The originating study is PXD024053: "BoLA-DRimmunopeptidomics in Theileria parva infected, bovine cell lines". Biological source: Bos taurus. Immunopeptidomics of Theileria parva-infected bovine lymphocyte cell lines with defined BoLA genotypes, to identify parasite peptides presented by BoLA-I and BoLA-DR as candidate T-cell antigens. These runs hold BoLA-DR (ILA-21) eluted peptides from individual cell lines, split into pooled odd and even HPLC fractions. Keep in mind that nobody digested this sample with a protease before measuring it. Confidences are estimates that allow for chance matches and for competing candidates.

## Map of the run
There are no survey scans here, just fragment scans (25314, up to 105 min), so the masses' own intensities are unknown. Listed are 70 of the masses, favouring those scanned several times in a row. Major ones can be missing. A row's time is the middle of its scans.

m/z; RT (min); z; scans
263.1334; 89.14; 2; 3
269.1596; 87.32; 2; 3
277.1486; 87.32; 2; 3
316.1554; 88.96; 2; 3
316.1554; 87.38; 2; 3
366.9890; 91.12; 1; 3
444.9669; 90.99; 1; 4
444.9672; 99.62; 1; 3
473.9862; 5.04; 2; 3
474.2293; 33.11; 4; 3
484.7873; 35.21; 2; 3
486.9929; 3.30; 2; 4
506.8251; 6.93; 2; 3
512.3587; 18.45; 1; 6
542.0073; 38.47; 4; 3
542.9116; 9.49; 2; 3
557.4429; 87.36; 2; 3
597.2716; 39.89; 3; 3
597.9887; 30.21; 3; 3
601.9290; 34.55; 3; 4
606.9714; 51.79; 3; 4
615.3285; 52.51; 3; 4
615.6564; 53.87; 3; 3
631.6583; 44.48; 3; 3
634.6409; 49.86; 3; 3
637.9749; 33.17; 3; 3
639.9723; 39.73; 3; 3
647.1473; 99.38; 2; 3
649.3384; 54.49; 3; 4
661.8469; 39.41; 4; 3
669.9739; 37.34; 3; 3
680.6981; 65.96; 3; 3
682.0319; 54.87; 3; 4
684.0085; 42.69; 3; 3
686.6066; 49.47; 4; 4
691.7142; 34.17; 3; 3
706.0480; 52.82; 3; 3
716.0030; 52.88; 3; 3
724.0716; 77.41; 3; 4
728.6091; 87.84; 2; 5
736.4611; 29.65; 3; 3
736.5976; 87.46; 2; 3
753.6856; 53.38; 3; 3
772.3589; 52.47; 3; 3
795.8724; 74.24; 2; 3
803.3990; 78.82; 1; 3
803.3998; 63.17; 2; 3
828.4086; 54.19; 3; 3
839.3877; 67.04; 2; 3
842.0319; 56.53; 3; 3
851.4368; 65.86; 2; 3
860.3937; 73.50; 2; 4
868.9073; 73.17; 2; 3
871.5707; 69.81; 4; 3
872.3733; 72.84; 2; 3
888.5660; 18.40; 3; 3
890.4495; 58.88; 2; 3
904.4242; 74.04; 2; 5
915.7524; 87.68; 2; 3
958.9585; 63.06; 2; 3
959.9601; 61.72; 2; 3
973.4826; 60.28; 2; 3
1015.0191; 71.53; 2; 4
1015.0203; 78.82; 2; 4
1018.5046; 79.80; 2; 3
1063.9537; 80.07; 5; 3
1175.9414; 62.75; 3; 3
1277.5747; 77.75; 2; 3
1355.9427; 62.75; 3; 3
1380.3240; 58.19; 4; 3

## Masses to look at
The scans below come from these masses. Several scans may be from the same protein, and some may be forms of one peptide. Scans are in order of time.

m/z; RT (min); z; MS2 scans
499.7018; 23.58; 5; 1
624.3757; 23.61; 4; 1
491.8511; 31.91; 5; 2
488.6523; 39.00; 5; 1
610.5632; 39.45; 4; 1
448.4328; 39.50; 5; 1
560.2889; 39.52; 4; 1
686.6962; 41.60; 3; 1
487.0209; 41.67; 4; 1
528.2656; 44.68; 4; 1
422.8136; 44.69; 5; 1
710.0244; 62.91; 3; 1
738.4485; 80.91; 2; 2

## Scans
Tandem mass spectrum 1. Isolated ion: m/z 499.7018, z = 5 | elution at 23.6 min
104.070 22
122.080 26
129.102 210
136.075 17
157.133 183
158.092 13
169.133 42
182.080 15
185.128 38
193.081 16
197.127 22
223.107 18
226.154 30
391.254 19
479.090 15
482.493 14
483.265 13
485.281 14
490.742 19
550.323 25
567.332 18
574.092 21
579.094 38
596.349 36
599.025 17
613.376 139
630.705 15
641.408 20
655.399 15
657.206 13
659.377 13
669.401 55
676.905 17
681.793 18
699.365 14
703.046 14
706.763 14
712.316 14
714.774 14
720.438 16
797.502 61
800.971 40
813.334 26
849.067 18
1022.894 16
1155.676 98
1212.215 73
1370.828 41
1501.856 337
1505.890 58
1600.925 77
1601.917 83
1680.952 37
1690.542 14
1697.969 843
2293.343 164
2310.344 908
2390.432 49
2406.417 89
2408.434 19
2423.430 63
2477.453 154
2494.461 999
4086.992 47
Top hit: AILRSQKPVMVKRKPSRPTKSS
ID confidence: 0.90
Source protein: Large ribosomal subunit protein eL28 (RPL28, Q3T0L7)
Fragment ions: 157.133 a2, 169.133 internal PV-CO, 185.128 b2, 193.081 y2, 197.127 internal PV, 226.154 internal KP, 485.281 internal LRSQ, 641.408 a6, 669.401 b6, 676.905 y12-H2O++, 797.502 b7, 800.971 y14++, 1155.676 y20++, 1212.215 y21++, 1370.828 y12, 1501.856 y13, 1600.925 y14, 1601.917 y14 13C, 1680.952 y15-NH3, 1697.969 y15, 2310.344 y20, 2406.417 y21-NH3, 2423.430 y21, 2494.461 precursor

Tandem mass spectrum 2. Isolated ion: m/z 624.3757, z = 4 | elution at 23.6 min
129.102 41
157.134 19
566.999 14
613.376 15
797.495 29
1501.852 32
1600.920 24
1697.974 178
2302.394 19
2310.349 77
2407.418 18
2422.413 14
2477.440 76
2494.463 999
Same neutral mass as scan 1, at another charge and at about the same time. Shared peaks include scan 1's b7, y13, y14, y15 and y20.
Top hit: AILRSQKPVMVKRKPSRPTKSS
ID confidence: 0.60
Source protein: Large ribosomal subunit protein eL28 (RPL28, Q3T0L7), if the peptide is right
Fragment ions: 157.134 a2, 797.495 b7, 1501.852 y13, 1600.920 y14, 1697.974 y15, 2302.394 b20, 2310.349 y20, 2494.463 precursor

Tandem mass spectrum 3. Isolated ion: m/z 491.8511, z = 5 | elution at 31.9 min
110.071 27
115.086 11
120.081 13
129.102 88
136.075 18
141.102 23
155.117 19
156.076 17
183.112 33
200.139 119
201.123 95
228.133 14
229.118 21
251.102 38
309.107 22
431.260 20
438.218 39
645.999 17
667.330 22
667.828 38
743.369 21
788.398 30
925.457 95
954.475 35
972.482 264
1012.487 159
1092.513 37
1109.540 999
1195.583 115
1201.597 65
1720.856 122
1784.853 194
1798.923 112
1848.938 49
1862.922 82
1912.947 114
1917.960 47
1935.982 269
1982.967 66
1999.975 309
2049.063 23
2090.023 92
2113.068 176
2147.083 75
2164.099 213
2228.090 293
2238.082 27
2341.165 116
Top hit: NLDLSKFRM[Oxidation]PQPSSGRESPRH
ID confidence: 0.99
Source protein: NADH dehydrogenase [ubiquinone] flavoprotein 3, mitochondrial (NDUFV3, P25712)
Fragment ions: 110.071 H immonium, 120.081 F immonium, 156.076 y1, 183.112 internal LS-H2O, 200.139 a2, 201.123 internal LS, 228.133 b2, 229.118 internal LD, 667.330 y17+++, 667.828 y12++, 743.369 y19+++, 925.457 y8, 1012.487 y9, 1092.513 y10-NH3, 1109.540 y10, 1201.597 b10-NH3, 1720.856 y15-CH4SO, 1784.853 y15, 1848.938 y16-CH4SO, 1912.947 y16, 1935.982 y17-CH4SO, 1982.967 y17-NH3, 1999.975 y17, 2049.063 y18-CH4SO, 2113.068 y18, 2164.099 y19-CH4SO, 2228.090 y19, 2341.165 y20

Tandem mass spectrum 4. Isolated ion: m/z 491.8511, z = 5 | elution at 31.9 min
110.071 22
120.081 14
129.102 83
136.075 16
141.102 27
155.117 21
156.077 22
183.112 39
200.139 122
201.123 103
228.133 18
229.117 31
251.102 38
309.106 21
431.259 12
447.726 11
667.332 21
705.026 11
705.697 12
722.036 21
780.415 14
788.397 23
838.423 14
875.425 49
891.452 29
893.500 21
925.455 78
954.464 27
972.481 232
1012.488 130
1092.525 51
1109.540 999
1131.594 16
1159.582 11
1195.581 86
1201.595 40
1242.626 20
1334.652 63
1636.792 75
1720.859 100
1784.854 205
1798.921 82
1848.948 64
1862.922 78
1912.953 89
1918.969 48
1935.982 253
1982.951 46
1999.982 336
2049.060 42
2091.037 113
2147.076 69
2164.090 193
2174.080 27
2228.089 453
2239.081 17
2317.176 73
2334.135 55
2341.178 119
Same precursor as scan 3 and at about the same time. Shared peaks include scan 3's y9, y10, y15, y16, y17, y17+++, y19 and y20.
Top hit: NLDLSKFRM[Oxidation]PQPSSGRESPRH
ID confidence: 0.99
Source protein: NADH dehydrogenase [ubiquinone] flavoprotein 3, mitochondrial (NDUFV3, P25712)
Fragment ions: 110.071 H immonium, 120.081 F immonium, 156.077 y1, 183.112 internal LS-H2O, 200.139 a2, 201.123 internal LS, 228.133 b2, 229.117 internal LD, 667.332 y17+++, 705.026 y18+++, 838.423 y7, 925.455 y8, 1012.488 y9, 1109.540 y10, 1201.595 b10-NH3, 1334.652 y12, 1720.859 y15-CH4SO, 1784.854 y15, 1848.948 y16-CH4SO, 1912.953 y16, 1935.982 y17-CH4SO, 1982.951 y17-NH3, 1999.982 y17, 2049.060 y18-CH4SO, 2164.090 y19-CH4SO, 2228.089 y19, 2341.178 y20

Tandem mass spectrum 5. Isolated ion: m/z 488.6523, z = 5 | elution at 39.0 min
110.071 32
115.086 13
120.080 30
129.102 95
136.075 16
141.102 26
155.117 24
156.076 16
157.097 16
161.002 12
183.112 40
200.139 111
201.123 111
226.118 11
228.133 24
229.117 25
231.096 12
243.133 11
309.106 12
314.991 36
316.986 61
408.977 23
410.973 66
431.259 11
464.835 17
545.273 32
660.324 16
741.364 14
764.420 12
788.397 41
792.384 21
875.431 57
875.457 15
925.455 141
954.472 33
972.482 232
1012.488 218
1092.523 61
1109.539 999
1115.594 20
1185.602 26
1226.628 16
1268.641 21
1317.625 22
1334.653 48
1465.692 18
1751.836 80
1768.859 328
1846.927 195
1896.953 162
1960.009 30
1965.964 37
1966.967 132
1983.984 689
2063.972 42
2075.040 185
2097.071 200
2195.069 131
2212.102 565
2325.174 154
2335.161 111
Relative to scan 3, this peptide measures about 15.99 Da lighter. Recurring here: scan 3's b2, y1, y8, y9 and y10. Shifted by that mass: scan 3's y15 to 1768.859, y16 to 1896.953, y17 to 1983.984, y18 to 2097.071, y19 to 2212.102.
Top hit: NLDLSKFRMPQPSSGRESPRH
ID confidence: 0.99
Source protein: NADH dehydrogenase [ubiquinone] flavoprotein 3, mitochondrial (NDUFV3, P25712)
Fragment ions: 110.071 H immonium, 120.080 F immonium, 156.076 y1, 183.112 internal LS-H2O, 200.139 a2, 201.123 internal LS, 226.118 internal PQ, 228.133 b2, 229.117 internal LD, 925.455 y8, 972.482 b17++, 1012.488 y9, 1092.523 y10-NH3, 1109.539 y10, 1185.602 b10-NH3, 1317.625 y12-NH3, 1334.653 y12, 1465.692 y13, 1751.836 y15-NH3, 1768.859 y15, 1896.953 y16, 1965.964 y17-H2O, 1966.967 y17-NH3, 1983.984 y17, 2097.071 y18, 2195.069 y19-NH3, 2212.102 y19, 2325.174 y20

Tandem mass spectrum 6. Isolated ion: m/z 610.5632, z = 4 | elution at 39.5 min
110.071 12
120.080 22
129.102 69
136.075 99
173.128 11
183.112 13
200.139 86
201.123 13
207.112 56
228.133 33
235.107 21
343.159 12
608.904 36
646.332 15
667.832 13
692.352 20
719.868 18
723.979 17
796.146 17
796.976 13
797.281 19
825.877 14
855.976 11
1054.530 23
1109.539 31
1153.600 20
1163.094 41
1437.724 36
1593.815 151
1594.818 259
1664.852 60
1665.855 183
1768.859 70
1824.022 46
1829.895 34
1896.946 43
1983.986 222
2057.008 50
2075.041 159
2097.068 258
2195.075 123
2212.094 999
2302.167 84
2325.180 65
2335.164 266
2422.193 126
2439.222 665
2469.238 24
The same neutral mass as scan 5, at another charge and at about the same time. The peaks in common include scan 5's b2, y10, y15, y16, y17, y18, y19 and y20.
Top hit: NLDLSKFRMPQPSSGRESPRH
ID confidence: 0.90
Source protein: NADH dehydrogenase [ubiquinone] flavoprotein 3, mitochondrial (NDUFV3, P25712)
Fragment ions: 110.071 H immonium, 120.080 F immonium, 173.128 internal LS-CO, 183.112 internal LS-H2O, 200.139 a2, 201.123 internal LS, 228.133 b2, 343.159 b3, 667.832 y12++, 1109.539 y10, 1163.094 y20++, 1768.859 y15, 1896.946 y16, 1983.986 y17, 2097.068 y18, 2195.075 y19-NH3, 2212.094 y19, 2325.180 y20, 2439.222 precursor

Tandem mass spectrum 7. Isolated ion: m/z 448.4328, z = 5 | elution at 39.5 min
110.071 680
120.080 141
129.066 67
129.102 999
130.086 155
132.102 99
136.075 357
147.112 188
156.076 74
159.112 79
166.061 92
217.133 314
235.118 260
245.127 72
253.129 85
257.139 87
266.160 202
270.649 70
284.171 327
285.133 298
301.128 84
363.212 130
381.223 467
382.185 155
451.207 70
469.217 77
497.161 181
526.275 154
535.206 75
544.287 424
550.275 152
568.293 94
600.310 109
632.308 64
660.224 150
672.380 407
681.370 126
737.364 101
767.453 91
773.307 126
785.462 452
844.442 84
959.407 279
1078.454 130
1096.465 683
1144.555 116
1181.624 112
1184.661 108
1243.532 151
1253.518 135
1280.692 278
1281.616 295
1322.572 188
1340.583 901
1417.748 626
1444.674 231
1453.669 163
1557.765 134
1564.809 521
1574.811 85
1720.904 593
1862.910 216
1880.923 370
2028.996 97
Top hit: LPFHSVIYHEDDIKYPHK
ID confidence: 0.99
Source protein: Disintegrin and metalloproteinase domain-containing protein 10 (ADAM10, Q10741)
Fragment ions: 110.071 H immonium, 120.080 F immonium, 129.102 y1-H2O, 130.086 y1-NH3, 136.075 Y immonium, 147.112 y1, 266.160 y2-H2O, 284.171 y2, 363.212 y3-H2O, 381.223 y3, 382.185 internal PFH, 469.217 internal PFHS, 497.161 internal HEDD, 526.275 y4-H2O, 544.287 y4, 632.308 y10-H2O++, 672.380 y5, 681.370 b6, 785.462 y6, 1144.555 y9, 1281.616 y10, 1444.674 y11, 1453.669 b12, 1557.765 y12, 1862.910 y15-H2O, 1880.923 y15

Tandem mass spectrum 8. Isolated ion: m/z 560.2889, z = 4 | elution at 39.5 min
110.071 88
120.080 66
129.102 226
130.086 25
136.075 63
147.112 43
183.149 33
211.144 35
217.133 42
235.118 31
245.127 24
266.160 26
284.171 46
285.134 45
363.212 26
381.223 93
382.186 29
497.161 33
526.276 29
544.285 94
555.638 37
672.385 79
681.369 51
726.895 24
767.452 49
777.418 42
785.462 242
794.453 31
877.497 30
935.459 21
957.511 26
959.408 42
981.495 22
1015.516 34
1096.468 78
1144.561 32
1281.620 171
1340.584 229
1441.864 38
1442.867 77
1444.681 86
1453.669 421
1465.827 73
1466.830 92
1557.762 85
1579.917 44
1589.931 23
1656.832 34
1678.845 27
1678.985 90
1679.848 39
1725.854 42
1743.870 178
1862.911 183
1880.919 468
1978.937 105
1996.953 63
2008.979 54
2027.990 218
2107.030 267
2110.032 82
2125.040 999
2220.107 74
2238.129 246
The same neutral mass as scan 7, in a different charge state and at about the same time. Shared peaks include scan 7's y4, y5, y6, y9, y10, y11, y12 and y15.
Top hit: LPFHSVIYHEDDIKYPHK
ID confidence: 0.99
Source protein: Disintegrin and metalloproteinase domain-containing protein 10 (ADAM10, Q10741)
Fragment ions: 110.071 H immonium, 120.080 F immonium, 129.102 y1-H2O, 130.086 y1-NH3, 136.075 Y immonium, 147.112 y1, 183.149 a2, 211.144 b2, 217.133 internal PF-CO, 235.118 internal PH, 245.127 internal PF, 266.160 y2-H2O, 284.171 y2, 285.134 internal FH, 363.212 y3-H2O, 381.223 y3, 382.186 internal PFH, 497.161 internal HEDD, 526.276 y4-H2O, 544.285 y4, 672.385 y5, 681.369 b6, 785.462 y6, 794.453 b7, 957.511 b8, 1015.516 y8, 1144.561 y9, 1281.620 y10, 1444.681 y11, 1453.669 b12, 1557.762 y12, 1656.832 y13, 1725.854 y14-H2O, 1743.870 y14, 1862.911 y15-H2O, 1880.919 y15, 2027.990 y16, 2107.030 y17-H2O, 2125.040 y17, 2238.129 precursor

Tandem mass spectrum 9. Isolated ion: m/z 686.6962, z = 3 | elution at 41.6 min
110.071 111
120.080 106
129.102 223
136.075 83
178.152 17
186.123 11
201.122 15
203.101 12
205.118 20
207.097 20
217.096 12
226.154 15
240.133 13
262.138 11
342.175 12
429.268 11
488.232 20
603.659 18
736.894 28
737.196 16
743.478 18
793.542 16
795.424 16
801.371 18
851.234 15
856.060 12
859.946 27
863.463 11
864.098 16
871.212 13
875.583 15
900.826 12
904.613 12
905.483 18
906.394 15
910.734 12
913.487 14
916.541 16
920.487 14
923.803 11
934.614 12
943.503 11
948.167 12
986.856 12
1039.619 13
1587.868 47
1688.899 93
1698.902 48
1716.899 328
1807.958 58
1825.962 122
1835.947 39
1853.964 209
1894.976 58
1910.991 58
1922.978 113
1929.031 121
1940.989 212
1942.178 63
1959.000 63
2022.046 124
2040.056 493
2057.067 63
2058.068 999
Top hit: EPAERYIKDRTLPFHSV
ID confidence: 0.90
Source protein: Disintegrin and metalloproteinase domain-containing protein 10 (ADAM10, Q10741)
Fragment ions: 110.071 H immonium, 120.080 F immonium, 136.075 Y immonium, 205.118 y2, 342.175 y3, 736.894 b12++, 1688.899 a14, 1698.902 b14-H2O, 1716.899 b14, 1825.962 a15, 1835.947 b15-H2O, 1853.964 b15, 1922.978 b16-H2O, 1929.031 y16, 1940.989 b16, 2058.068 precursor

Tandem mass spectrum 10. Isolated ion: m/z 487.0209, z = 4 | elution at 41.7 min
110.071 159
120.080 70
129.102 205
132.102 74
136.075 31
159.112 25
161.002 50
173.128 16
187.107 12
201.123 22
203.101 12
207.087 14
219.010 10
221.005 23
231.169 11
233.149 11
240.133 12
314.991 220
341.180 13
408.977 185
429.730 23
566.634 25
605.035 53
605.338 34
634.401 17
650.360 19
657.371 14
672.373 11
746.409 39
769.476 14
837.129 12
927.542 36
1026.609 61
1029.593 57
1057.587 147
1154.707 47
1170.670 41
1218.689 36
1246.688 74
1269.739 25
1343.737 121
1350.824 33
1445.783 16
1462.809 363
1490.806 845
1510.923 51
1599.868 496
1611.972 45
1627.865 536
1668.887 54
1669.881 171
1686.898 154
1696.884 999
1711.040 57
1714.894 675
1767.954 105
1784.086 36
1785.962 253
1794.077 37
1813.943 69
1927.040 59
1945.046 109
Top hit: AERYIKDRTLPFHSVI
ID confidence: 0.90
Source protein: Disintegrin and metalloproteinase domain-containing protein 10 (ADAM10, Q10741)
Fragment ions: 110.071 H immonium, 120.080 F immonium, 132.102 y1, 136.075 Y immonium, 159.112 internal SV-CO, 187.107 internal SV, 231.169 y2, 429.730 b7-H2O++, 672.373 b11++, 1218.689 a10, 1246.688 b10, 1343.737 b11, 1462.809 a12, 1490.806 b12, 1599.868 a13, 1627.865 b13, 1686.898 a14, 1696.884 b14-H2O, 1714.894 b14, 1945.046 precursor

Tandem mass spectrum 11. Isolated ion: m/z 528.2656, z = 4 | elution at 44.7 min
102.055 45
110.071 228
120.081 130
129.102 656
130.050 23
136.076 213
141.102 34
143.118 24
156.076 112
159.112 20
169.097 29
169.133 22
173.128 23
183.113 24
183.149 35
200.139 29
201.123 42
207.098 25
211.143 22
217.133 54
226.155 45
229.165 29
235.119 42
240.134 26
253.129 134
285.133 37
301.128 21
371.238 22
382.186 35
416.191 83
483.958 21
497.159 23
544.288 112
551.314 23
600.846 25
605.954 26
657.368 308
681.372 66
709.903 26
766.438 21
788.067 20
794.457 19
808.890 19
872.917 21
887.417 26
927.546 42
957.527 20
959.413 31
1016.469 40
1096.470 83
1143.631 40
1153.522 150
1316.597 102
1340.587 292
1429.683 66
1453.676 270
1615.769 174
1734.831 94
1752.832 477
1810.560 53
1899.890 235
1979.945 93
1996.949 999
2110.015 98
Against scan 8, the neutral mass is about 128.09 Da lighter. Recurring here: that scan's b2, b6, b7, b8 and b12. Shifted by that mass: that scan's y2 to 156.076 (y1 here), y3 to 253.129 (y2 here), y4 to 416.191 (y3 here), y5 to 544.288 (y4 here), y6 to 657.368 (y5 here).
Top hit: LPFHSVIYHEDDIKYPH
ID confidence: 0.99
Source protein: Disintegrin and metalloproteinase domain-containing protein 10 (ADAM10, Q10741)
Fragment ions: 102.055 E immonium, 110.071 H immonium, 120.081 F immonium, 136.076 Y immonium, 156.076 y1, 183.149 a2, 211.143 b2, 235.119 y2-H2O, 253.129 y2, 285.133 internal FH, 301.128 internal YH, 382.186 internal PFH, 416.191 y3, 497.159 internal HEDD, 544.288 y4, 657.368 y5, 681.372 b6, 794.457 b7, 887.417 y7, 957.527 b8, 1016.469 y8, 1153.522 y9, 1316.597 y10, 1429.683 y11, 1453.676 b12, 1615.769 y13, 1734.831 y14-H2O, 1752.832 y14, 1899.890 y15, 1979.945 y16-NH3, 1996.949 y16

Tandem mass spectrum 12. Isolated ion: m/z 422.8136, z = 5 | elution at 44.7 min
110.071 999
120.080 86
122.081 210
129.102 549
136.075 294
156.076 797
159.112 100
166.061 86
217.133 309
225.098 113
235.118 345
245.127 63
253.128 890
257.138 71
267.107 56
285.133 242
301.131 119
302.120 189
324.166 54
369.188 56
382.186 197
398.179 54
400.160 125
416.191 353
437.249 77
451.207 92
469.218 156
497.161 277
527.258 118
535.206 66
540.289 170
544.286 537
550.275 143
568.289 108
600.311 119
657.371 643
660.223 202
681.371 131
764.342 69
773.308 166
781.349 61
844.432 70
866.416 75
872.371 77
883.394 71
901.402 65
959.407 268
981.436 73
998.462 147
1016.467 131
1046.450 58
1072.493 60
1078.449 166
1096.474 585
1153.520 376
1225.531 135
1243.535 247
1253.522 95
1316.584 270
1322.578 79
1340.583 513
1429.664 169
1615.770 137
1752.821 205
Same neutral mass as scan 11, at another charge and at about the same time. Shared peaks include scan 11's y4, y5, y8, y9, y10, y11, y13 and y14.
Top hit: LPFHSVIYHEDDIKYPH
ID confidence: 0.99
Source protein: Disintegrin and metalloproteinase domain-containing protein 10 (ADAM10, Q10741)
Fragment ions: 110.071 H immonium, 120.080 F immonium, 136.075 Y immonium, 156.076 y1, 217.133 internal PF-CO, 225.098 internal HS, 235.118 y2-H2O, 245.127 internal PF, 253.128 y2, 257.138 internal FH-CO, 267.107 internal HE, 285.133 internal FH, 301.131 internal YH, 324.166 internal HSV, 382.186 internal PFH, 398.179 y3-H2O, 416.191 y3, 437.249 internal HSVI, 469.218 internal PFHS, 497.161 internal HEDD, 527.258 y4-NH3, 544.286 y4, 568.289 internal PFHSV, 657.371 y5, 681.371 b6, 998.462 y8-H2O, 1016.467 y8, 1153.520 y9, 1316.584 y10, 1429.664 y11, 1615.770 y13, 1752.821 y14

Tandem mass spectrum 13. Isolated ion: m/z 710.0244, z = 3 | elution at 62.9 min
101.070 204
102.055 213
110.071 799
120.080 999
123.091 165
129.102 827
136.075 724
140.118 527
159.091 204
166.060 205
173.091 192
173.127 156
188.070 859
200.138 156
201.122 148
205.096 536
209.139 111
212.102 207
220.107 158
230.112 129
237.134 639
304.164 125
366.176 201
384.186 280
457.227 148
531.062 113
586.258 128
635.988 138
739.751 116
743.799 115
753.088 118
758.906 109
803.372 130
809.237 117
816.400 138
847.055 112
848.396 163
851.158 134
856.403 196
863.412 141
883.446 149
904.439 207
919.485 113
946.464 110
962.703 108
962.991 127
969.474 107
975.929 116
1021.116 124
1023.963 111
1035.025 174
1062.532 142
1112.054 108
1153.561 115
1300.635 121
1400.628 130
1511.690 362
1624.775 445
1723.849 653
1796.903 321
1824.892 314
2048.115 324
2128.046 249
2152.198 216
Top hit: VHEGYKFMFDEKLVTVW
ID confidence: 0.99
Source protein: Serine/threonine-protein phosphatase (PPP6C, Q2KIC7)
Fragment ions: 102.055 E immonium, 110.071 H immonium, 120.080 F immonium, 136.075 Y immonium, 159.091 W immonium, 173.127 internal VT-CO, 201.122 internal VT, 205.096 y1, 209.139 a2, 212.102 b4++, 237.134 b2, 304.164 y2, 366.176 b3, 586.258 b5, 904.439 b15-NH3++, 946.464 y15++, 1511.690 b12, 1624.775 b13, 1723.849 b14, 1796.903 a15, 1824.892 b15, 2128.046 precursor

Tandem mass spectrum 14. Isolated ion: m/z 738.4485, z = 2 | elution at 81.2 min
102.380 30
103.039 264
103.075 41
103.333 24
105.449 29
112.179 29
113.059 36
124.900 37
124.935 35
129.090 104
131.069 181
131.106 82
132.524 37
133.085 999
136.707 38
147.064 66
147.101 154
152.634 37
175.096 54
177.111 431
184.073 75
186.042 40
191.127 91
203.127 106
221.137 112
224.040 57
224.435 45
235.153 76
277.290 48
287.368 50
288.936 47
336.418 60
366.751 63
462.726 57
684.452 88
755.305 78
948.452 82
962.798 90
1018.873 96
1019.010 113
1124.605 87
Top hit: not identified

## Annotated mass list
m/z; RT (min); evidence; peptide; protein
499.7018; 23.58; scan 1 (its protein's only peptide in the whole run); AILRSQKPVMVKRKPSRPTKSS; RPL28 (rests on one peptide)
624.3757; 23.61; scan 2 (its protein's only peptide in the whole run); AILRSQKPVMVKRKPSRPTKSS (uncertain); RPL28, if the peptide is right (rests on one peptide)
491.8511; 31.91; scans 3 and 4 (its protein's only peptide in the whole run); NLDLSKFRM[Oxidation]PQPSSGRESPRH; NDUFV3 (rests on one peptide)
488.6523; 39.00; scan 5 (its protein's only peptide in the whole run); NLDLSKFRMPQPSSGRESPRH; NDUFV3 (rests on one peptide)
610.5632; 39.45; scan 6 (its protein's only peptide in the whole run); NLDLSKFRMPQPSSGRESPRH; NDUFV3 (rests on one peptide)
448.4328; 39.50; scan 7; LPFHSVIYHEDDIKYPHK; ADAM10
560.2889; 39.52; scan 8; LPFHSVIYHEDDIKYPHK; ADAM10
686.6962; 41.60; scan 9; EPAERYIKDRTLPFHSV; ADAM10
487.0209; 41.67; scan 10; AERYIKDRTLPFHSVI; ADAM10
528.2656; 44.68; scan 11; LPFHSVIYHEDDIKYPH; ADAM10
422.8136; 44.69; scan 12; LPFHSVIYHEDDIKYPH; ADAM10
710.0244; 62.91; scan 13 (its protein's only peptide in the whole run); VHEGYKFMFDEKLVTVW; PPP6C (rests on one peptide)
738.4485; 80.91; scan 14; unlabelled; -

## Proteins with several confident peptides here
- Scans 7, 8, 9, 10, 11 and 12: 4 peptides of Disintegrin and metalloproteinase domain-containing protein 10 (ADAM10, Q10741). These scans cover residues 138-166 of its 748 residues.